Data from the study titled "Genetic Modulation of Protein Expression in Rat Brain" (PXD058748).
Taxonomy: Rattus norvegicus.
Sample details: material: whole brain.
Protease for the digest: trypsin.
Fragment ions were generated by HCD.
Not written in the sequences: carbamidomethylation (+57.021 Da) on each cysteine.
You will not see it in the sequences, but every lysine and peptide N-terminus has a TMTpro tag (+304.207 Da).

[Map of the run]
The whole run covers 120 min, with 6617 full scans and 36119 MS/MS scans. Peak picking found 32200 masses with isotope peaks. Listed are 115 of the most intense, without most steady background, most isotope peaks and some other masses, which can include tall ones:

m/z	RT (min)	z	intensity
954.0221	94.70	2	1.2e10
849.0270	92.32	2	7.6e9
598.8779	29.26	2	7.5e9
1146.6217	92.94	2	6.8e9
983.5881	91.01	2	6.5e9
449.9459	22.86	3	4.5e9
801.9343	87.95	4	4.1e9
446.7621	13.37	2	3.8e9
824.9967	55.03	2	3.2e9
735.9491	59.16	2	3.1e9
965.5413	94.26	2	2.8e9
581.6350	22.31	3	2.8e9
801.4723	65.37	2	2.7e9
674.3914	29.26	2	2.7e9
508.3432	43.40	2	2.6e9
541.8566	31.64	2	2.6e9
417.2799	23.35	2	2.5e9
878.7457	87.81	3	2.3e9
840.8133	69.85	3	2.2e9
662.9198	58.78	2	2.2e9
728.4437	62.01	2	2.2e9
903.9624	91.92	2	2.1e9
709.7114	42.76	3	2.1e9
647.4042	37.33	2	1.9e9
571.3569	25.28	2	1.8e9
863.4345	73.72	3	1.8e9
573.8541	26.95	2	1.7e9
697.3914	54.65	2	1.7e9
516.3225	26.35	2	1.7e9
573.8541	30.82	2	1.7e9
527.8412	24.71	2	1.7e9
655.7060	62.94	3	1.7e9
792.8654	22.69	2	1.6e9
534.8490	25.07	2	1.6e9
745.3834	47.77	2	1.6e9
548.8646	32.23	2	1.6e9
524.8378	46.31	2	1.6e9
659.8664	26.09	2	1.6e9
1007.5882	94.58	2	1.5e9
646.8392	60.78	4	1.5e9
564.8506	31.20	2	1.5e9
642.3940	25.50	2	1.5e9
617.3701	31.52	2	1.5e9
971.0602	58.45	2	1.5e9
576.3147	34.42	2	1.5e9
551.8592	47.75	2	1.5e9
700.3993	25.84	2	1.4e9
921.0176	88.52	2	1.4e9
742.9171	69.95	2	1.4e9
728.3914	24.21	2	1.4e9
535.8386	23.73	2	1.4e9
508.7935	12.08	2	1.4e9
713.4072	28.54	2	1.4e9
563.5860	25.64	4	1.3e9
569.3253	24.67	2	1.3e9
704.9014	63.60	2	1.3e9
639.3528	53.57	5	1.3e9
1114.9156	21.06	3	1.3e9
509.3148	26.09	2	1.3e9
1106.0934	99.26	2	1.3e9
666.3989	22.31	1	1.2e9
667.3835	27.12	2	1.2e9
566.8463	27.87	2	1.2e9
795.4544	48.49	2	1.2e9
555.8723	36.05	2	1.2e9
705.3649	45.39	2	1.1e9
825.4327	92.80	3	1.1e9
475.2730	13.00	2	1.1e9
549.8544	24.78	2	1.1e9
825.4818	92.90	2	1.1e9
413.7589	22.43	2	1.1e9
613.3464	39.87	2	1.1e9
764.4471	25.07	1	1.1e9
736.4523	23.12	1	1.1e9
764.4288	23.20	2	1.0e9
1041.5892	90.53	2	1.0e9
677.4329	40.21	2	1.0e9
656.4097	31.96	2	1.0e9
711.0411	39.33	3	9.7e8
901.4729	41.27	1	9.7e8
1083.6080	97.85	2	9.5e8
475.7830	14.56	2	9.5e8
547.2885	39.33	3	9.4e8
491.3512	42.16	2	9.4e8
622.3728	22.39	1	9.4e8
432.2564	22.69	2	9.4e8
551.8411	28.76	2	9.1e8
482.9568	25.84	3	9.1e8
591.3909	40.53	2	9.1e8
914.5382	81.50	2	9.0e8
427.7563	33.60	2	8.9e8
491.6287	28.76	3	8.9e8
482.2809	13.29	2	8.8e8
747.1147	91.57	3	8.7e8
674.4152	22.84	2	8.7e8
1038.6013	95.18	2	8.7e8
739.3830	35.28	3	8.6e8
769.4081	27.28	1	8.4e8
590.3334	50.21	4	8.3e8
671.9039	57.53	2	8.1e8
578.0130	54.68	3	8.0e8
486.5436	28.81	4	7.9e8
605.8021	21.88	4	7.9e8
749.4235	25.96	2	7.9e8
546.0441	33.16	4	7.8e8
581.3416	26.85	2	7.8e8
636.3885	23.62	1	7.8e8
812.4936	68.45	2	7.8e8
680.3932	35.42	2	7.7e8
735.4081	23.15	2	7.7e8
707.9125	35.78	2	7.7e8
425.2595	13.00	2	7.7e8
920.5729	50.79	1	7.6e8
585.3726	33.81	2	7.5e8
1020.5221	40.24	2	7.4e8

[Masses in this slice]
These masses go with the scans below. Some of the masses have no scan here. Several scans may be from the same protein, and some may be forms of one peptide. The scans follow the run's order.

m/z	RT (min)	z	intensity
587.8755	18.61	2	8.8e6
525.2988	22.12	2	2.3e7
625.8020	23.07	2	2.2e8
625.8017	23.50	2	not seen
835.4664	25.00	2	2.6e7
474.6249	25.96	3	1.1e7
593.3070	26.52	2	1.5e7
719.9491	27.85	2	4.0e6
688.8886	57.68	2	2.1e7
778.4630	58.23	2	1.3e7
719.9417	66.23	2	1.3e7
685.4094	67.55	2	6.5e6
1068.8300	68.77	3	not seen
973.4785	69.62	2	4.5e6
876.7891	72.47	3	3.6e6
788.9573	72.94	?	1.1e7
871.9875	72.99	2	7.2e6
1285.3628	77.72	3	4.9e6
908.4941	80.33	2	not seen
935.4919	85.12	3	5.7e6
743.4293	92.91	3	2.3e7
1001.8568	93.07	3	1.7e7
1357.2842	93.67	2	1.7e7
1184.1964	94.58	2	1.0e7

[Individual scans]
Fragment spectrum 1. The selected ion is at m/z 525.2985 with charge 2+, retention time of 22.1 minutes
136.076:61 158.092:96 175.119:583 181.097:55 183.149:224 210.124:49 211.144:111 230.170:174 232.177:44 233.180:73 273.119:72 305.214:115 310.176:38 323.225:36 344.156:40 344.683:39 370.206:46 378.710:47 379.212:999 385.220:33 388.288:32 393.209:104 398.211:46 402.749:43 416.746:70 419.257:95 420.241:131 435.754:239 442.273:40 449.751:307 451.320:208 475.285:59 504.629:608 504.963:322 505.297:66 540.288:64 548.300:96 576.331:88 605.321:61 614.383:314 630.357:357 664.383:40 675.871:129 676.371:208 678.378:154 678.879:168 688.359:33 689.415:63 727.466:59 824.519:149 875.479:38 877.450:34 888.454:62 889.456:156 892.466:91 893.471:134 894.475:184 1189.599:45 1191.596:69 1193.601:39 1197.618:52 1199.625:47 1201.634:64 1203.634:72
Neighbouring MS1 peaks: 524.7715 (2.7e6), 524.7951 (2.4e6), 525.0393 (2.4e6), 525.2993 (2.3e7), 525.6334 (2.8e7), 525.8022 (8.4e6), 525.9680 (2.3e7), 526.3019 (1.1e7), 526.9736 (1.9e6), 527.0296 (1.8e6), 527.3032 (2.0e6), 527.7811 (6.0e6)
Putative peptide: DVGLADR
P(correct): 90%
Other possibilities: none found
Interpreted peaks:
y1-NH3+	158.092
y1+	175.119
y2-NH3+	273.119
whole tag	305.214
y3-NH3+	344.156
b1+	420.241
b3+	576.331
y6+	630.357
b4+	689.415
b6+	875.479

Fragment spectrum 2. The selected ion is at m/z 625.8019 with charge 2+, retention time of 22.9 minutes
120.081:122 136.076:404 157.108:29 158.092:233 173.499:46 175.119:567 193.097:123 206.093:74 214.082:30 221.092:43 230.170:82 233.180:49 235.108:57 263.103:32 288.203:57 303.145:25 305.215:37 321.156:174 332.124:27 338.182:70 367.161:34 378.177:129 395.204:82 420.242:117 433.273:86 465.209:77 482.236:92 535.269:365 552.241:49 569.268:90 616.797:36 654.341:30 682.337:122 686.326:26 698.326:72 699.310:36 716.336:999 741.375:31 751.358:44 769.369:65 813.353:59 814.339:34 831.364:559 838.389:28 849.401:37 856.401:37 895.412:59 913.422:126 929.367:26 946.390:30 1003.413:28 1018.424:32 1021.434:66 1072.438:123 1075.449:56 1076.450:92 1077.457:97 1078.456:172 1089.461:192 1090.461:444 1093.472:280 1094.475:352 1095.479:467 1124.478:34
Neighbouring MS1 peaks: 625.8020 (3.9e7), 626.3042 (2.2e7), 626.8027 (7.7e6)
Putative peptide: DDFSSGYR
P(correct): 99%
Other possibilities: none found
Interpreted peaks:
Imm-F	120.081
Imm-Y	136.076
y1-H2O+	157.108
y1-NH3+	158.092
y1+	175.119
int GY-CO	193.097
int GY	221.092
int FS	235.108
int DF	263.103
whole tag	305.215
y2-NH3+	321.156
y2+	338.182
y3-NH3+	378.177
y3+	395.204
b1+	420.242
y4-NH3+	465.209
y4+	482.236
b2+	535.269
y5-NH3+	552.241
y5+	569.268
precursor-H2O++	616.797
a3+	654.341
b3+	682.337
y6-H2O+	698.326
y6-NH3+	699.310
y6+	716.336
a4+	741.375
b4-H2O+	751.358
b4+	769.369
y7-H2O+	813.353
y7-NH3+	814.339
y7+	831.364
b5-H2O+	838.389
b5+	856.401
b6-H2O+	895.412
b6+	913.422

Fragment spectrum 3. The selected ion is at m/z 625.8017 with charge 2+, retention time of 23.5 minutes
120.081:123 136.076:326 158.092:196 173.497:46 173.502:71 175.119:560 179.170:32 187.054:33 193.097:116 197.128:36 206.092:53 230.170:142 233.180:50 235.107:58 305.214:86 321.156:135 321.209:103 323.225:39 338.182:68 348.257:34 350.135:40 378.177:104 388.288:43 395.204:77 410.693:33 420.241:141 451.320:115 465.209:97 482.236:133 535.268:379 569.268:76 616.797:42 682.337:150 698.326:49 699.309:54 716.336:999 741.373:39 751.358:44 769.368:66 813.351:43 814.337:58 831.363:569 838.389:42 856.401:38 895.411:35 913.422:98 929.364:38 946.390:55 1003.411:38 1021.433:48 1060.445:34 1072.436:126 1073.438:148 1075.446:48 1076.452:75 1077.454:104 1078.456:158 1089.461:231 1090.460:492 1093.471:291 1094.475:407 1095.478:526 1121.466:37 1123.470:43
The same precursor as scan 2. Shared peaks include that scan's b6+, y1+, y2+, y3+, y4+, y5+, y6+ and y7+.
Putative peptide: DDFSSGYR
P(correct): 99%
Other possibilities: none found
Interpreted peaks:
Imm-F	120.081
Imm-Y	136.076
y1-NH3+	158.092
y1+	175.119
int FS	235.107
whole tag	305.214
y2-NH3+	321.156
y2+	338.182
int DFS	350.135
y3-NH3+	378.177
y3+	395.204
b1+	420.241
y4-NH3+	465.209
y4+	482.236
b2+	535.268
y5+	569.268
precursor-H2O++	616.797
b3+	682.337
y6-H2O+	698.326
y6-NH3+	699.309
y6+	716.336
a4+	741.373
b4-H2O+	751.358
b4+	769.368
y7-H2O+	813.351
y7-NH3+	814.337
y7+	831.363
b5-H2O+	838.389
b5+	856.401
b6-H2O+	895.411
b6+	913.422

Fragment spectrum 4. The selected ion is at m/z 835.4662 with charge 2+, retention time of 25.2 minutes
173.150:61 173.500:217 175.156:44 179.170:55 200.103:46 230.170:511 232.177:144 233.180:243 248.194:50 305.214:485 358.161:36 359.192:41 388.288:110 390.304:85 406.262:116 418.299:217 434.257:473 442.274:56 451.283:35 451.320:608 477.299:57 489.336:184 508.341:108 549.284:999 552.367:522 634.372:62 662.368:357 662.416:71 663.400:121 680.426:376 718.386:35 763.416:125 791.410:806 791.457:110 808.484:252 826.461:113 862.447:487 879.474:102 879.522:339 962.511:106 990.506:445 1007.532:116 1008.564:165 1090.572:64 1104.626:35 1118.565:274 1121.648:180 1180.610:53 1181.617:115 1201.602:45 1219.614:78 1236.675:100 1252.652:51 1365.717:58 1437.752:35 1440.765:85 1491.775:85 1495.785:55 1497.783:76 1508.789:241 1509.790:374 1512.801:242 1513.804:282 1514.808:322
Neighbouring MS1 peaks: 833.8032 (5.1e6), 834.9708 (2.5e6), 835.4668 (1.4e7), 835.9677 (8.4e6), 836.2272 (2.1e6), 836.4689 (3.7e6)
Putative peptide: EDLEAQQTK
P(correct): 99%
Other possibilities: none found
Interpreted peaks:
int AQ	200.103
whole tag	305.214
int DLE	358.161
a1+	406.262
b1+	434.257
y1+	451.320
b2+	549.284
y2+	552.367
a3+	634.372
b3+	662.368
y3-H2O+	662.416
y3-NH3+	663.400
y3+	680.426
a4+	763.416
b4+	791.410
y4-NH3+	791.457
y4+	808.484
precursor-H2O++	826.461
b5+	862.447
y5+	879.522
a6+	962.511
b6+	990.506
y6+	1008.564
a7+	1090.572
y7-NH3+	1104.626
b7+	1118.565
y7+	1121.648
b8-H2O+	1201.602
b8+	1219.614
y8+	1236.675

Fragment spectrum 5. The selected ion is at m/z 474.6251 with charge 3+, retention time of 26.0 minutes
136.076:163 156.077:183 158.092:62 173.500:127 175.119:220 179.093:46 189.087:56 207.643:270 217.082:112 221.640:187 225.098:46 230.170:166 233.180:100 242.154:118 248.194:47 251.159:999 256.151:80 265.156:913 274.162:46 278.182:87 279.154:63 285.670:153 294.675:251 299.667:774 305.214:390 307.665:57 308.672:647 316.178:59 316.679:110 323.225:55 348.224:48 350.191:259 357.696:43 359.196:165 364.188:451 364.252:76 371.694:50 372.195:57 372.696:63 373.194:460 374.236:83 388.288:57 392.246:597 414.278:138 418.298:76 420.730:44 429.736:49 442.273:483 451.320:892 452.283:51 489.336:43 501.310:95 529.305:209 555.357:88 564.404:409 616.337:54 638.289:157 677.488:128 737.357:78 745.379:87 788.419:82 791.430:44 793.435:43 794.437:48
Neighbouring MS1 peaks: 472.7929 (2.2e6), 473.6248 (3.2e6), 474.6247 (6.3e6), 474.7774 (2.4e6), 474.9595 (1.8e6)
Putative peptide: SHSELIK
P(correct): 80%
Other possibilities: SHSELLK (confidence 20%)
The sequence fits with Ile and with Leu.
Interpreted peaks for the leading candidate:
int SE-CO	189.087
int SE	217.082
int HS	225.098
b2-H2O++	256.151
b2++	265.156
b3-H2O++	299.667
whole tag	305.214
b3++	308.672
b4-H2O++	364.188
a1+	364.252
b4++	373.194
b1+	392.246
b5-H2O++	420.730
b5++	429.736
y1+	451.320
a2+	501.310
b2+	529.305
y2+	564.404
b3+	616.337
y3+	677.488
b4+	745.379

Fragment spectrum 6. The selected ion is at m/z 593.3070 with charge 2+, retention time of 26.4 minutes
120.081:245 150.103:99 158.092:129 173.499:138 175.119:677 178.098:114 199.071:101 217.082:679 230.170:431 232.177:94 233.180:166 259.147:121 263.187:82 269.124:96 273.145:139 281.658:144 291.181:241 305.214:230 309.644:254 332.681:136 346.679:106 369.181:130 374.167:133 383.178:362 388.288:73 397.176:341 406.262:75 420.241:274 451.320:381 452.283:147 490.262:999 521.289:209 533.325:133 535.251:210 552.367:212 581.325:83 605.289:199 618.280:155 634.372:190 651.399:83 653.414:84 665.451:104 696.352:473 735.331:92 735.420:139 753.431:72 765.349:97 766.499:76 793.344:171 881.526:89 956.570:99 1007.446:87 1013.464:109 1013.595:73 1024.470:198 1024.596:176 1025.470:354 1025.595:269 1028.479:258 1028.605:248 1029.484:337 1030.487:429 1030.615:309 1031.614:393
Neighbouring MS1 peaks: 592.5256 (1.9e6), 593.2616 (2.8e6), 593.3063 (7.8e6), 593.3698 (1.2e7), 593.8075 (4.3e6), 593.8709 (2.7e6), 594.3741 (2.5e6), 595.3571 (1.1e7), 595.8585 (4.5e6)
Putative peptide: FEDVSER
P(correct): 90%
Other possibilities: none found
Interpreted peaks:
Imm-F	120.081
y1-NH3+	158.092
y1+	175.119
whole tag	305.214
y3-NH3+	374.167
b1+	452.283
y4+	490.262
b2+	581.325
y5+	605.289
b3+	696.352

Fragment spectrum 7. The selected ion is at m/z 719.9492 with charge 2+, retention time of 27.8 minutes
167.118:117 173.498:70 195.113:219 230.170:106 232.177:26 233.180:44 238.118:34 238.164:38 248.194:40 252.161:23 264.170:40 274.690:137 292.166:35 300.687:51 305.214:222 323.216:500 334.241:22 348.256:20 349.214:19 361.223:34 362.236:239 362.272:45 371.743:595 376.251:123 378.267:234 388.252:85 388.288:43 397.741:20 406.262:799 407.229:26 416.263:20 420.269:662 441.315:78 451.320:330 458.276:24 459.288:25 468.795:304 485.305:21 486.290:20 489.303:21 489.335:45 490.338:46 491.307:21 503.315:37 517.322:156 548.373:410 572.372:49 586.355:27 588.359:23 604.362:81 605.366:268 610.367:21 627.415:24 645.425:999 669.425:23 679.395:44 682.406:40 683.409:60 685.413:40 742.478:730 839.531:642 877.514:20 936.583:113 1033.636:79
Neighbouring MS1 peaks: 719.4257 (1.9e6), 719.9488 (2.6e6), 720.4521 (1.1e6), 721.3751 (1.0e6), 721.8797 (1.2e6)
Putative peptide: TPPPPPPK
P(correct): 99%
Other possibilities: none found
Interpreted peaks:
int PP-CO	167.118
int PP	195.113
int PPP	292.166
whole tag	305.214
y4++	371.743
a1+	378.267
b1+	406.262
y5++	420.269
y1+	451.320
y6++	468.795
b2-H2O+	485.305
b2+	503.315
y7++	517.322
y2+	548.373
a3+	572.372
y3-H2O+	627.415
y3+	645.425
y4+	742.478
y5+	839.531
y6+	936.583
y7+	1033.636

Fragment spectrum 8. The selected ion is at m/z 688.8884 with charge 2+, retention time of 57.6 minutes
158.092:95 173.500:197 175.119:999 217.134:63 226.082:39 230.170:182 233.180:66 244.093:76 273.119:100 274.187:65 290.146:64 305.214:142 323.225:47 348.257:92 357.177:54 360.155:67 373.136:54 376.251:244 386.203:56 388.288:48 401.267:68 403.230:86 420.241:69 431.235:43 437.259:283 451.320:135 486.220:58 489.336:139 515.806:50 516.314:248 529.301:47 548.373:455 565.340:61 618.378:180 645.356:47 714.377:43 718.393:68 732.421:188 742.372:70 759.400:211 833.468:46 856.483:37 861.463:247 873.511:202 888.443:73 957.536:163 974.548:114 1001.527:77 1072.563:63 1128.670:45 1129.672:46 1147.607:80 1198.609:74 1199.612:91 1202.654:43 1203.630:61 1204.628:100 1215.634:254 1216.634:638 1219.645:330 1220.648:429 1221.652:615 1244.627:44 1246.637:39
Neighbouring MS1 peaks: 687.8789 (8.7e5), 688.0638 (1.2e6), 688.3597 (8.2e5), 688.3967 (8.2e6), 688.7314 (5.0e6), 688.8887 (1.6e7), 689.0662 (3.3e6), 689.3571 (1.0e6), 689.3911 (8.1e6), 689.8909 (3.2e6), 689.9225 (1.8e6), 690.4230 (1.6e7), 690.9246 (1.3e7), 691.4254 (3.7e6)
Putative peptide: AIENELLDR
P(correct): 99%
Other possibilities: none found
Interpreted peaks:
y1-NH3+	158.092
y1+	175.119
y2-NH3+	273.119
y2+	290.146
whole tag	305.214
a1+	348.257
int IEN	357.177
int ENE	373.136
b1+	376.251
y3-NH3+	386.203
y3+	403.230
int IENE	486.220
b2+	489.336
y4+	516.314
b3+	618.378
y5+	645.356
b4+	732.421
y6-NH3+	742.372
y6+	759.400
a5+	833.468
b5+	861.463
y7+	888.443
b6+	974.548
y8+	1001.527
b8+	1202.654

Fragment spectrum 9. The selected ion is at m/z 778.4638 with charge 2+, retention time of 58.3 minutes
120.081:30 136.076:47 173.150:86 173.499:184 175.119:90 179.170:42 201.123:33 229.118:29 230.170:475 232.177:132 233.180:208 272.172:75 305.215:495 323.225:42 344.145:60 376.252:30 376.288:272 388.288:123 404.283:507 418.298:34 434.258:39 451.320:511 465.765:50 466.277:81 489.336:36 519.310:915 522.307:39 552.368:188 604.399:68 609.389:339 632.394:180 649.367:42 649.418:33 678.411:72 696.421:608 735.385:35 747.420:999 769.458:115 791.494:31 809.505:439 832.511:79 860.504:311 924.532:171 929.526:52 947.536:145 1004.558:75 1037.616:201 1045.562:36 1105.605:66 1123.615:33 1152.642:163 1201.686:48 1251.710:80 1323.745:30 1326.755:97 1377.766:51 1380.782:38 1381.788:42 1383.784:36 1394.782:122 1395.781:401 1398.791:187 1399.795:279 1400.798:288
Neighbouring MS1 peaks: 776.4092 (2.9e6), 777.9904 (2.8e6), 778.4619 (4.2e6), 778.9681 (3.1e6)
Putative peptide: VDIDISGTK
P(correct): 99%
Other possibilities: none found
Interpreted peaks:
int IS	201.123
int DI	229.118
whole tag	305.215
int DID	344.145
a1+	376.288
b1+	404.283
y1+	451.320
b2+	519.310
y2+	552.368
a3+	604.399
y3+	609.389
b3+	632.394
y4-H2O+	678.411
y4+	696.421
b4+	747.420
precursor-H2O++	769.458
y5-H2O+	791.494
y5+	809.505
a5+	832.511
b5+	860.504
y6+	924.532
b6-H2O+	929.526
b6+	947.536
b7+	1004.558
y7+	1037.616
b8+	1105.605
y8+	1152.642

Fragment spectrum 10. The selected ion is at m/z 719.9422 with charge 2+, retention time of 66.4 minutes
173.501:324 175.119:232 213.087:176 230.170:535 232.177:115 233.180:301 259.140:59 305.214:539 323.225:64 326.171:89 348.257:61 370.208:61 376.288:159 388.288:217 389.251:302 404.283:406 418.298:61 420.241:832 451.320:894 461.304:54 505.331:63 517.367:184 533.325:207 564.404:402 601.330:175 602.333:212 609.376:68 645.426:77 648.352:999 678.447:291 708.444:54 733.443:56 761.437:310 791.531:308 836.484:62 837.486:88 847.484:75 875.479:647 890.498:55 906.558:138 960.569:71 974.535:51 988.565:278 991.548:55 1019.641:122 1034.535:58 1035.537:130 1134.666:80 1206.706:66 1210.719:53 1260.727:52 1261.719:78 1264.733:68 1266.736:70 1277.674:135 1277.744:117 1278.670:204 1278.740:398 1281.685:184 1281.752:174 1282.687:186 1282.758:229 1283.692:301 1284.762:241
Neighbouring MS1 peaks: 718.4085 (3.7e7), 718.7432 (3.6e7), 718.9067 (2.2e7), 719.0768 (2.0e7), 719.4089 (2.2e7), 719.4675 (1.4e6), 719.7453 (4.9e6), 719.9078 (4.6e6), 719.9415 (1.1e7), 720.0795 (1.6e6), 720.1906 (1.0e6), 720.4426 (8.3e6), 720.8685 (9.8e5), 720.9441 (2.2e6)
Putative peptide: DIDLNLK
P(correct): 25%
Other possibilities: DLDLNLK (confidence 25%); DLDINIK (confidence 25%); DLDINLK (confidence 10%); none of these (confidence 15%)
The sequence fits with Ile and with Leu.
Interpreted peaks for the leading candidate:
whole tag	305.214
b1+	420.241
y1+	451.320
a2+	505.331
b2+	533.325
y2+	564.404
b3+	648.352
y3+	678.447
a4+	733.443
b4+	761.437
y4+	791.531
a5+	847.484
b5+	875.479
y5+	906.558
a6+	960.569
b6+	988.565
y6+	1019.641

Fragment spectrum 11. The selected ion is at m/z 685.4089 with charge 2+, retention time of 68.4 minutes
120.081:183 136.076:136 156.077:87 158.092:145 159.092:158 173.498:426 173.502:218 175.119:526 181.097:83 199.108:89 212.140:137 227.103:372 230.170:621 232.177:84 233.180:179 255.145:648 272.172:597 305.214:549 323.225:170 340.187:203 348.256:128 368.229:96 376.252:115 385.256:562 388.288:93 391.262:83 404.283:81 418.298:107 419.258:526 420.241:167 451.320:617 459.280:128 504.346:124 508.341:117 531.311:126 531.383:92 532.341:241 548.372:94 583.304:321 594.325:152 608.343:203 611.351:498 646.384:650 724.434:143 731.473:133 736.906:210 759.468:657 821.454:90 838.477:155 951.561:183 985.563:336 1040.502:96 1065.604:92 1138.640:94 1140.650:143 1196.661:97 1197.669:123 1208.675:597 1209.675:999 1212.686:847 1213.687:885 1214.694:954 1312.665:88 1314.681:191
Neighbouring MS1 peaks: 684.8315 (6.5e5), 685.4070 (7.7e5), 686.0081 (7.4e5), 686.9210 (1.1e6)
Putative peptide: NINLPEIPR
P(correct): 99%
Other possibilities: none found
Interpreted peaks:
y1-NH3+	158.092
y1+	175.119
y2-NH3+	255.145
y2+	272.172
whole tag	305.214
int LPE	340.187
y3-NH3+	368.229
y3+	385.256
a1+	391.262
b1+	419.258
a2+	504.346
b2+	532.341
y5-NH3+	594.325
y5+	611.351
b3+	646.384
y6+	724.434
a4+	731.473
b4+	759.468
y7-NH3+	821.454
y7+	838.477
y8+	951.561
b6+	985.563

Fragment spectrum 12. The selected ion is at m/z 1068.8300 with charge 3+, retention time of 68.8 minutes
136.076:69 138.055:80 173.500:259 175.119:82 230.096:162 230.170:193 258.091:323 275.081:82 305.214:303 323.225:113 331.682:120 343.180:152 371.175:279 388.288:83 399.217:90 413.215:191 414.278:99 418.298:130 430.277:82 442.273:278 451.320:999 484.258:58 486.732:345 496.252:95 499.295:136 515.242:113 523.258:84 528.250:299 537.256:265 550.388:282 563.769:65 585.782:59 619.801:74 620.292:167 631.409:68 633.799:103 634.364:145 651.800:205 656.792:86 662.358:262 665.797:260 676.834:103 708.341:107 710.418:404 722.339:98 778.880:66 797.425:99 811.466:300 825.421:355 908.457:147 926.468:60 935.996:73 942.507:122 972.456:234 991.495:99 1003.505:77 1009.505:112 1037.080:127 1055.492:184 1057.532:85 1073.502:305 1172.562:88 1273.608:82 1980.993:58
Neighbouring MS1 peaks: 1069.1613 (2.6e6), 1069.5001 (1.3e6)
Putative peptide: HGYYM[Oxidation]TPCILTNCTDDMTCVK
P(correct): 99%
Other possibilities: none found
Interpreted peaks:
Imm-Y	136.076
int PC-CO	230.096
int PC	258.091
int NC	275.081
whole tag	305.214
b3++	331.682
int PCI	371.175
b4++	413.215
a1+	414.278
b1+	442.273
y1+	451.320
int PCIL	484.258
b5++	486.732
b2+	499.295
b6-H2O++	528.250
b6++	537.256
y2+	550.388
b7++	585.782
a3+	634.364
b8-H2O++	656.792
b3+	662.358
b8++	665.797
y3+	710.418
b9++	722.339
b10++	778.880
a4+	797.425
y4+	811.466
b4+	825.421
b5-CH4SO+	908.457
y5+	942.507
b5+	972.456
b6-CH4SO+	1009.505
b6-H2O+	1055.492
y6+	1057.532
b6+	1073.502
y7+	1172.562
y8+	1273.608

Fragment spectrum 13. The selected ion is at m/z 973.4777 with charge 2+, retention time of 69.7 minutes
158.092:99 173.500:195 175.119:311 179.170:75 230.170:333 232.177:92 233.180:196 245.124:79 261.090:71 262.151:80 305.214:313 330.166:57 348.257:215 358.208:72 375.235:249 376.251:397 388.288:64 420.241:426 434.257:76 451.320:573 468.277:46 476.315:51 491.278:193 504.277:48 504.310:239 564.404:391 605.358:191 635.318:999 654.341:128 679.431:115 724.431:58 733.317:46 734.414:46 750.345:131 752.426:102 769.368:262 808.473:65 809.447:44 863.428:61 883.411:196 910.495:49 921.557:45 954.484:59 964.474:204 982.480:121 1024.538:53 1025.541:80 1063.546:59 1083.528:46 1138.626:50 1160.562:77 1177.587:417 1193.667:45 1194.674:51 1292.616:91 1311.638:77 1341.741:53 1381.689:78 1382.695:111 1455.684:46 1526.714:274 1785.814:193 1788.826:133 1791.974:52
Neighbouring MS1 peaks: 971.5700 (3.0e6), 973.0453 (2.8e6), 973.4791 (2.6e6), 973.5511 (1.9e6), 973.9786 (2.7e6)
Putative peptide: DAYDNVTIDMELSR
P(correct): 99%
Other possibilities: none found
Interpreted peaks:
y1-NH3+	158.092
y1+	175.119
y2-NH3+	245.124
int ME	261.090
y2+	262.151
whole tag	305.214
int TID	330.166
y3-NH3+	358.208
y3+	375.235
b1+	420.241
b2+	491.278
y4+	504.277
y5+	635.318
b3+	654.341
y6-NH3+	733.317
y6+	750.345
b4+	769.368
y7+	863.428
b5+	883.411
a6+	954.484
y8+	964.474
b6+	982.480
y9+	1063.546
b7+	1083.528
y10-NH3+	1160.562
y10+	1177.587
y11+	1292.616
b9+	1311.638
y12+	1455.684
y13+	1526.714

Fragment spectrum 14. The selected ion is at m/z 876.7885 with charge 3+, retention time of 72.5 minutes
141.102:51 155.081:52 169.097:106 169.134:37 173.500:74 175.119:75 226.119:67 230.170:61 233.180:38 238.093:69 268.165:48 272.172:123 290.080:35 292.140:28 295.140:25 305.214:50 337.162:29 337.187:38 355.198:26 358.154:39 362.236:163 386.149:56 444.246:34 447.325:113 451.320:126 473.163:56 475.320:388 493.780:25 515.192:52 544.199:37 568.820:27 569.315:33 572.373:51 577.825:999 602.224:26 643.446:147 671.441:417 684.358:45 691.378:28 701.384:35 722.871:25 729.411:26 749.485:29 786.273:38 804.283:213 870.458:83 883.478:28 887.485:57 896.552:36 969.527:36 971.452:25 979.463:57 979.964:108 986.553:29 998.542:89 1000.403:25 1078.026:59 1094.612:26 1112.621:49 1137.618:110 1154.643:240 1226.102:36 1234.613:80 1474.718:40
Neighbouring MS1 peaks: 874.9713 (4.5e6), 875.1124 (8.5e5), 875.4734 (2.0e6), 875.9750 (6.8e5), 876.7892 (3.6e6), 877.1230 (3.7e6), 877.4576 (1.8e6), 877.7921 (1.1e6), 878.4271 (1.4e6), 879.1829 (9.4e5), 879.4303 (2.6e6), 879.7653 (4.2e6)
Putative peptide: GLPVPGACESSDPAVSVSWRPR
P(correct): 99%
Other possibilities: none found
Interpreted peaks:
int PA-CO	141.102
int PG	155.081
int PA	169.097
y1+	175.119
int PGA	226.119
int PAV	268.165
y2+	272.172
int CE	290.080
whole tag	305.214
int PAVS	355.198
b1+	362.236
int PGAC	386.149
y7++	444.246
a2+	447.325
b2+	475.320
y8++	493.780
int PGACE	515.192
y10-H2O++	568.820
y10-NH3++	569.315
b3+	572.373
y10++	577.825
int PGACES	602.224
a4+	643.446
b4+	671.441
y5-NH3+	684.358
y5+	701.384
y7-NH3+	870.458
y7+	887.485
b7+	896.552
y8-NH3+	969.527
y18++	979.463
y18++ iso1	979.964
y8+	986.553
y10-NH3+	1137.618
y10+	1154.643
b12+	1474.718

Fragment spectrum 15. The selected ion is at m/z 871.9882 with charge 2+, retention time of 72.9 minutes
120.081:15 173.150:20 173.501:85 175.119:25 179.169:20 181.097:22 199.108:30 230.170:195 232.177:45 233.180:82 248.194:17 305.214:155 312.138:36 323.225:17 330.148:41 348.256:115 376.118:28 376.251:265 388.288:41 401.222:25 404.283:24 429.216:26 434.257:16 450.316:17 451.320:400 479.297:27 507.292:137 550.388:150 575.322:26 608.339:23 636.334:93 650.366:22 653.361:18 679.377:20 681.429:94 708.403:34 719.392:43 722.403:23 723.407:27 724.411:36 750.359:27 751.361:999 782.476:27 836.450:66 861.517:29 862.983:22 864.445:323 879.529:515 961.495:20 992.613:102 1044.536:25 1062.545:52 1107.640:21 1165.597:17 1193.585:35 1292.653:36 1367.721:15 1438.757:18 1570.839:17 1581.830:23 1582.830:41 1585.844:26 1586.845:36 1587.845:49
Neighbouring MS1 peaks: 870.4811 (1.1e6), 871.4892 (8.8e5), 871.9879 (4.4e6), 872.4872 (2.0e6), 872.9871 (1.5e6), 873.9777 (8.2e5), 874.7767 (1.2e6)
Putative peptide: AMEDIPTMVK
P(correct): 99%
Other possibilities: none found
Interpreted peaks:
int PT-H2O	181.097
int PT	199.108
whole tag	305.214
int PTM-H2O	312.138
int PTM	330.148
a1+	348.256
int MED	376.118
b1+	376.251
int PTMV	429.216
y1+	451.320
a2+	479.297
b2+	507.292
y2+	550.388
a3+	608.339
b3+	636.334
y3+	681.429
b4+	751.361
y4+	782.476
a5+	836.450
y5-H2O+	861.517
precursor-H2O++	862.983
b5+	864.445
y5+	879.529
b6+	961.495
y6+	992.613
b7-H2O+	1044.536
b7+	1062.545
y7+	1107.640
a8+	1165.597
b8+	1193.585
b9+	1292.653
y9+	1367.721

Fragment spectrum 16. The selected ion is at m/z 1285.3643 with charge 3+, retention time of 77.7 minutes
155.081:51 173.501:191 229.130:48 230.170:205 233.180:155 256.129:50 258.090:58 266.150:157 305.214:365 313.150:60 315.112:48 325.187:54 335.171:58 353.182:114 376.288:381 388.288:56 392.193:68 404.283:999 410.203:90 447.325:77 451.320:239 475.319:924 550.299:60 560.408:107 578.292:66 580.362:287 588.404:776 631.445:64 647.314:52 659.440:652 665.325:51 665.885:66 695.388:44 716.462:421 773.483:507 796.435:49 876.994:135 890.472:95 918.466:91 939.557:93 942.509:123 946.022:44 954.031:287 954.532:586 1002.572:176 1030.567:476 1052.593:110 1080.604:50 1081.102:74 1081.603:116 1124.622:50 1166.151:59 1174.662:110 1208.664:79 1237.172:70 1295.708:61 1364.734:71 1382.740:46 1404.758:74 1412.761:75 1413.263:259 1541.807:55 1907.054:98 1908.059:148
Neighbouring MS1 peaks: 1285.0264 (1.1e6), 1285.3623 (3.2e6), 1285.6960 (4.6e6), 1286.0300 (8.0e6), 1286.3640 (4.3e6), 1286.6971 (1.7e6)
Putative peptide: VALAGGPCPPASGPASGPVPGPPVERPPLATDEK
P(correct): 99%
Other possibilities: none found
Interpreted peaks:
int GP	155.081
int PAS	256.129
int PC	258.090
int PPA	266.150
whole tag	305.214
int PASG	313.150
int GPC	315.112
int PPAS	353.182
a1+	376.288
b1+	404.283
int PPASG	410.203
a2+	447.325
y1+	451.320
b2+	475.319
a3+	560.408
y2+	580.362
b3+	588.404
a4+	631.445
b4+	659.440
y9++	665.885
y3+	695.388
b5+	716.462
b6+	773.483
y4+	796.435
y13++	876.994
y15++	954.031
y15++ iso1	954.532
a8+	1002.572
b8+	1030.567
y18++	1080.604
y18++ iso1	1081.102
y18++ iso2	1081.603
y8+	1174.662
b11+	1295.708
b12-H2O+	1364.734
b12+	1382.740
y26++	1412.761
y15+	1907.054
y15+ iso1	1908.059

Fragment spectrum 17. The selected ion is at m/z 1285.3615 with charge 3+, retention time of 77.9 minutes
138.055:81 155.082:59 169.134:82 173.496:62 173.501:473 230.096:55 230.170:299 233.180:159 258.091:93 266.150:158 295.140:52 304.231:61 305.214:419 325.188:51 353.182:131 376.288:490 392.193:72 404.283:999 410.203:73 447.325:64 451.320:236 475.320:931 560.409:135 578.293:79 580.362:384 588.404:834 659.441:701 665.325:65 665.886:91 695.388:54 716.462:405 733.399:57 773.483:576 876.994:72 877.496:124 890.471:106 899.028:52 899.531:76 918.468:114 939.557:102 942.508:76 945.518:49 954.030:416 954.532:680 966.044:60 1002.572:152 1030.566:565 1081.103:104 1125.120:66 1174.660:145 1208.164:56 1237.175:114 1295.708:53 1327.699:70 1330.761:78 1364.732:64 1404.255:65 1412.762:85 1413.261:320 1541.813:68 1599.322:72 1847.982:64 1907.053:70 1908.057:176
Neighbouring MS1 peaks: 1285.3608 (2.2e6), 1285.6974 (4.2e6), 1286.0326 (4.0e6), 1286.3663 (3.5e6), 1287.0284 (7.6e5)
Same precursor as scan 16 and at about the same time. The peaks in common include that scan's y2+, y3+, y8+, y9++, y13++, y15+, y15++ and y26++.
Putative peptide: VALAGGPCPPASGPASGPVPGPPVERPPLATDEK
P(correct): 90%
Other possibilities: none found
Interpreted peaks:
int GP	155.082
int PC-CO	230.096
int PC	258.091
int PPA	266.150
whole tag	305.214
int PPAS	353.182
a1+	376.288
b1+	404.283
int PPASG	410.203
a2+	447.325
y1+	451.320
b2+	475.320
a3+	560.409
y2+	580.362
b3+	588.404
b4+	659.441
y9++	665.886
y3+	695.388
b5+	716.462
b6+	773.483
y13++	876.994
y13++ iso1	877.496
y15-NH3++	945.518
y15++	954.030
y15++ iso1	954.532
a8+	1002.572
b8+	1030.566
y8+	1174.660
y21++	1208.164
b11+	1295.708
y9+	1330.761
b12-H2O+	1364.732
y26-NH3++	1404.255
y26++	1412.762
y15+	1907.053

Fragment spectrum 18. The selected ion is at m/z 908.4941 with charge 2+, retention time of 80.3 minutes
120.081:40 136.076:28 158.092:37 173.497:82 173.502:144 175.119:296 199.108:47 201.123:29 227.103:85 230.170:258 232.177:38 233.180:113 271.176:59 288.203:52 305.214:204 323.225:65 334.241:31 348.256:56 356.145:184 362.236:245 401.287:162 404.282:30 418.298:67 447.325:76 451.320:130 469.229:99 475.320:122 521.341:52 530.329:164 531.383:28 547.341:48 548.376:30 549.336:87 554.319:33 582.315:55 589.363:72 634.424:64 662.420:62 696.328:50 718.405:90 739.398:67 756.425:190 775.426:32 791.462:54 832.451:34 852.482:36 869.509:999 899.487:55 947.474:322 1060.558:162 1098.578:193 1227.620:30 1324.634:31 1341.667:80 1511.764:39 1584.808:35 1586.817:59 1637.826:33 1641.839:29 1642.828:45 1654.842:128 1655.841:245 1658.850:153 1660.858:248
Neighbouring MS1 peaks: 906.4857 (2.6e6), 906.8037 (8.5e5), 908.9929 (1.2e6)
Putative peptide: GINEGGDLPEELLR
P(correct): 99%
Other possibilities: none found
Interpreted peaks:
y1-NH3+	158.092
y1+	175.119
int PE-CO	199.108
int PE	227.103
y2-NH3+	271.176
y2+	288.203
whole tag	305.214
a1+	334.241
int PEE	356.145
b1+	362.236
y3+	401.287
a2+	447.325
int LPEE	469.229
b2+	475.320
y4+	530.329
int PEELL	582.315
b3+	589.363
b4+	718.405
y6-NH3+	739.398
y6+	756.425
b5+	775.426
b6+	832.451
y7-NH3+	852.482
y7+	869.509
precursor-H2O++	899.487
b7+	947.474
b8+	1060.558
y10+	1098.578
y11+	1227.620
y12-NH3+	1324.634
y12+	1341.667
b12-NH3+	1511.764

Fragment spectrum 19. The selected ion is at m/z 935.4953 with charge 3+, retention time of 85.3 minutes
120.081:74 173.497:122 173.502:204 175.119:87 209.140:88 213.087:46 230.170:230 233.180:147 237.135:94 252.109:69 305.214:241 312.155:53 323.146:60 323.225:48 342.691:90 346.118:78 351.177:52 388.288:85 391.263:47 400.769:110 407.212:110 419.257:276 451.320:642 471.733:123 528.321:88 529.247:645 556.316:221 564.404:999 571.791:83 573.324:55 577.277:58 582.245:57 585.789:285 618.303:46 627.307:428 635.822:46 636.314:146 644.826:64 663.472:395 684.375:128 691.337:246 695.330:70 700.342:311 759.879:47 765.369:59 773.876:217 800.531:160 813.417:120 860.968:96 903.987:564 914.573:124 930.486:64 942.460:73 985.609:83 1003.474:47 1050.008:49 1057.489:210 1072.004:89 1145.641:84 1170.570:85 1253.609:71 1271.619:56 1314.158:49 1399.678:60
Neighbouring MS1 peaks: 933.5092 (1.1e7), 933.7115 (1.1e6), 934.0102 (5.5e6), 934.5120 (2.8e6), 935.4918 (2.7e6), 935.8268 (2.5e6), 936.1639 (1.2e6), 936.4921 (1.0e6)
Putative peptide: NHQEEDLTQFLCANHVLK
P(correct): 99%
Other possibilities: none found
Interpreted peaks:
Imm-F	120.081
int HV-CO	209.140
int HV	237.135
int NH	252.109
whole tag	305.214
int ANH	323.146
b3++	342.691
int CAN	346.118
int NHV	351.177
a1+	391.263
y4++	400.769
b4++	407.212
b1+	419.257
y1+	451.320
b5++	471.733
a2+	528.321
b6++	529.247
b2+	556.316
y2+	564.404
y7++	573.324
b7-NH3++	577.277
b7++	585.789
b8-H2O++	627.307
b8++	636.314
y3+	663.472
b3+	684.375
b9-H2O++	691.337
b9++	700.342
b10-NH3++	765.369
b10++	773.876
y4+	800.531
b4+	813.417
y5+	914.573
b5+	942.460
y6+	985.609
b6+	1057.489
y7+	1145.641
b7+	1170.570
b8-H2O+	1253.609
b8+	1271.619
b9+	1399.678

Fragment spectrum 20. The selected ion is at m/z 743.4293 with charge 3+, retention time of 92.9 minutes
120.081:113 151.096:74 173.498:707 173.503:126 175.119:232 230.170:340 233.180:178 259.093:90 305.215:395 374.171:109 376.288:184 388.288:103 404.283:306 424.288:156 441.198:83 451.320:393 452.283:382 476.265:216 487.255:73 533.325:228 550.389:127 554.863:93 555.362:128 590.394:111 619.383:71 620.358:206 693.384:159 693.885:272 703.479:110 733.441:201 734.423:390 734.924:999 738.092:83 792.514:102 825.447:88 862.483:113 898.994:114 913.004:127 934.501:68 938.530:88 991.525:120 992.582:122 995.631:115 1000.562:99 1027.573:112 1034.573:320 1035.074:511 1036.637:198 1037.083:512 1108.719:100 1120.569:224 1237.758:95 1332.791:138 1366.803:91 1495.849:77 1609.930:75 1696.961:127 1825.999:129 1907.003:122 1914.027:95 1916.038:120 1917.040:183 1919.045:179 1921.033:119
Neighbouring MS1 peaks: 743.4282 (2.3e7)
Putative peptide: VESLEEEIQFLRK
P(correct): 99%
Other possibilities: none found
Interpreted peaks:
Imm-F	120.081
whole tag	305.215
a1+	376.288
b1+	404.283
y1+	451.320
b2+	533.325
y6++	554.863
y6++ iso1	555.362
y2-NH3+	590.394
y7++	619.383
b3+	620.358
y3-NH3+	703.479
b4+	733.441
b5+	862.483
y12++	913.004
b6+	991.525
y5+	995.631
y6+	1108.719
b7+	1120.569
y7+	1237.758
y8+	1366.803
y9+	1495.849

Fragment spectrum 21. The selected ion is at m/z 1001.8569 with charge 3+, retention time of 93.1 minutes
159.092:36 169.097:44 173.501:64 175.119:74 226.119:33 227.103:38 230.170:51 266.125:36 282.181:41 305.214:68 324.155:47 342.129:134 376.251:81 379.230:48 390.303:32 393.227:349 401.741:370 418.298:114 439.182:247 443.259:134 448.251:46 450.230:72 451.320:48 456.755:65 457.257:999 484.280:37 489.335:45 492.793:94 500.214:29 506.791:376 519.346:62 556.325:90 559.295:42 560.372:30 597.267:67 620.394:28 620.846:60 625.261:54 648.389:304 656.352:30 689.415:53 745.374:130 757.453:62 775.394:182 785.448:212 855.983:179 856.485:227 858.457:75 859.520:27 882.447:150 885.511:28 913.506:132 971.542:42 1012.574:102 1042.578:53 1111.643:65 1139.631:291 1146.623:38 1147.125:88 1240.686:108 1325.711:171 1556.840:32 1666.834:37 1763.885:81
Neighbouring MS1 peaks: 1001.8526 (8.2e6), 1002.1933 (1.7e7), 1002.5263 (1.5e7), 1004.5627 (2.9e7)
Putative peptide: LTEHQVVEPPEDWPALIWQQQR
P(correct): 99%
Other possibilities: none found
Interpreted peaks:
Imm-W	159.092
int PA	169.097
y1+	175.119
int EP	227.103
int HQ	266.125
int PAL	282.181
whole tag	305.214
int EPP	324.155
int PED	342.129
a1+	390.303
b4++	393.227
b1+	418.298
int PPED	439.182
b5-H2O++	448.251
b5++	457.257
b6++	506.791
b2+	519.346
b7++	556.325
y4+	559.295
a3+	620.394
b8++	620.846
int PPEDW	625.261
b3+	648.389
y5+	745.374
a4+	757.453
b4+	785.448
y6+	858.457
y14++	882.447
a5+	885.511
b5+	913.506
y7+	971.542
b6+	1012.574
y8+	1042.578
b7+	1111.643
y9+	1139.631
b8+	1240.686
y10+	1325.711
y13+	1666.834
y14+	1763.885

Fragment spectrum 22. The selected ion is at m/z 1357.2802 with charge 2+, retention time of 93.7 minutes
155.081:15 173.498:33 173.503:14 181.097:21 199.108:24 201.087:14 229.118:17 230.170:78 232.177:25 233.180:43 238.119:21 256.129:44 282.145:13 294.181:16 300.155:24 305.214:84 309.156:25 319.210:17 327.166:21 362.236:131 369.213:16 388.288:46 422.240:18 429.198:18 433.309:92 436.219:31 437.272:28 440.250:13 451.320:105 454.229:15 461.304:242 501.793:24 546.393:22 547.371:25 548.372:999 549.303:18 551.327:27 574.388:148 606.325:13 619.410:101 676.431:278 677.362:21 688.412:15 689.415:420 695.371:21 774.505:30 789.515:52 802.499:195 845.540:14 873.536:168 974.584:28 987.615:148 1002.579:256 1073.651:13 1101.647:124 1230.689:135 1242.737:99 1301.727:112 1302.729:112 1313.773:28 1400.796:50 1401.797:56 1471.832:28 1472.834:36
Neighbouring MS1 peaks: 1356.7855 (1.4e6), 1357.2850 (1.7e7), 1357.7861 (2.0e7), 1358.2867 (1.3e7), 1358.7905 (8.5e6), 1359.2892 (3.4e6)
Putative peptide: GVIDLAEVEAVAPGTPTIGAPK
P(correct): 99%
Other possibilities: none found
Interpreted peaks:
int PG	155.081
int TP-H2O	181.097
int TP	199.108
int AE	201.087
int ID	229.118
int PGT-H2O	238.119
int PGT	256.129
int DLA	300.155
whole tag	305.214
int APGT	327.166
b1+	362.236
int PTIG	369.213
int DLAE	429.198
a2+	433.309
int PTIGA	440.250
y1+	451.320
int PGTPT	454.229
b2+	461.304
a3+	546.393
y2+	548.372
b3+	574.388
y3+	619.410
y4+	676.431
b4+	689.415
a5+	774.505
y5+	789.515
b5+	802.499
a6+	845.540
b6+	873.536
a7+	974.584
y7+	987.615
b7+	1002.579
a8+	1073.651
b8+	1101.647
b9+	1230.689
y10+	1242.737
b10+	1301.727
b10+ iso1	1302.729
y11+	1313.773
b11+	1400.796
b11+ iso1	1401.797
b12+	1471.832
b12+ iso1	1472.834

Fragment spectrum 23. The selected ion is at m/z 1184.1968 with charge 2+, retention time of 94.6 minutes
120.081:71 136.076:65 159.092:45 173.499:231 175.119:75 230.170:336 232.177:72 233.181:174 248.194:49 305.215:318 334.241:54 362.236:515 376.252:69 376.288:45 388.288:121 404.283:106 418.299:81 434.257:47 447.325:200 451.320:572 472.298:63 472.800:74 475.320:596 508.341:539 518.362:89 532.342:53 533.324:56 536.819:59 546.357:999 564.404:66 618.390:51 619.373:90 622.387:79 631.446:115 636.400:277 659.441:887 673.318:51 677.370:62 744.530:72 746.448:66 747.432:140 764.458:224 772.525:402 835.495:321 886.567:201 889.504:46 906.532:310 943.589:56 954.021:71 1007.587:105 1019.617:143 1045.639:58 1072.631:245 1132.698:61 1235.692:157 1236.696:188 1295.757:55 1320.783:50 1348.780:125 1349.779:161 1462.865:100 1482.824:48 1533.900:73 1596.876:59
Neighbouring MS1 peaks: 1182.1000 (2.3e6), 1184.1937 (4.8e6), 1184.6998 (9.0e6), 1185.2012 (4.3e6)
Putative peptide: GLALLNGEYLLAAQQGK
P(correct): 99%
Other possibilities: none found
Interpreted peaks:
Imm-Y	136.076
whole tag	305.215
a1+	334.241
b1+	362.236
a2+	447.325
y1+	451.320
b2+	475.320
y2+	508.341
a3+	518.362
b3+	546.357
y3-H2O+	618.390
y3-NH3+	619.373
a4+	631.446
y3+	636.400
b4+	659.441
a5+	744.530
y4-H2O+	746.448
y4-NH3+	747.432
y4+	764.458
b5+	772.525
y5+	835.495
b6+	886.567
y6-NH3+	889.504
y6+	906.532
b7+	943.589
y7+	1019.617
b8+	1072.631
y8+	1132.698
b9+	1235.692
b9+ iso1	1236.696
y9+	1295.757
a10+	1320.783
b10+	1348.780
b10+ iso1	1349.779

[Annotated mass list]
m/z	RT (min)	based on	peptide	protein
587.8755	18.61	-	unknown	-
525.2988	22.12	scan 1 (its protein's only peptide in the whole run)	DVGLADR	Mettl14 (rests on one peptide)
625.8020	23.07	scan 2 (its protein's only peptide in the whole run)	DDFSSGYR	Eif4h (rests on one peptide)
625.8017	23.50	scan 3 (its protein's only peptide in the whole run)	DDFSSGYR	Eif4h (rests on one peptide)
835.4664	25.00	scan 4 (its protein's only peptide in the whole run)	EDLEAQQTK	Ccdc51 (rests on one peptide)
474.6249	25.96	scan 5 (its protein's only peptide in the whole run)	SHSELIK (I or L uncertain)	Abcb4 (or a close relative) (rests on one peptide)
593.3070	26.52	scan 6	FEDVSER	Gss
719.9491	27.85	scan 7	TPPPPPPK	Dock1
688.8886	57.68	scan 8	AIENELLDR	Gss
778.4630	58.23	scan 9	VDIDISGTK	Ahnak
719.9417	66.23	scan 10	DIDLNLK (I or L uncertain)	Ahnak
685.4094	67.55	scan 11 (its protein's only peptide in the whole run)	NINLPEIPR	Ap3s2 (rests on one peptide)
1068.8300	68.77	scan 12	HGYYM[Oxidation]TPCILTNCTDDMTCVK	Aldh9a1
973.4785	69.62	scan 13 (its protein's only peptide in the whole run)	DAYDNVTIDMELSR	Prodh (rests on one peptide)
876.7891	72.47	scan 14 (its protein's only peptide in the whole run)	GLPVPGACESSDPAVSVSWRPR	Kti12 (rests on one peptide)
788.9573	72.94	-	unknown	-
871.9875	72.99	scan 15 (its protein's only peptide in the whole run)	AMEDIPTMVK	Slc14a1 (rests on one peptide)
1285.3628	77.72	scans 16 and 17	VALAGGPCPPASGPASGPVPGPPVERPPLATDEK	Fbxl16
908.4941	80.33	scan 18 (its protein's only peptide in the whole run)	GINEGGDLPEELLR	Cyth3 (rests on one peptide)
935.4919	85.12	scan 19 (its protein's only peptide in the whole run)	NHQEEDLTQFLCANHVLK	Cnpy3 (rests on one peptide)
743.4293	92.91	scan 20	VESLEEEIQFLRK	Gfap
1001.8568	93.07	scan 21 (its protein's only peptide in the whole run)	LTEHQVVEPPEDWPALIWQQQR	Edc4 (rests on one peptide)
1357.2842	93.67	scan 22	GVIDLAEVEAVAPGTPTIGAPK	Sbf1
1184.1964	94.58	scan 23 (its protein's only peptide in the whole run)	GLALLNGEYLLAAQQGK	Wdr18 (rests on one peptide)

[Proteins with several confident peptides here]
- Scans 6 and 8: 2 peptides of Glutathione synthetase (Gss, P46413). These scans cover residues 222-230 and 239-245 of its 474 residues.
- Scans 9 and 10: 2 peptides of AHNAK nucleoprotein (Ahnak, A0ABK0LFP9). These scans cover residues 806-814 and 2732-2738 of its 5678 residues.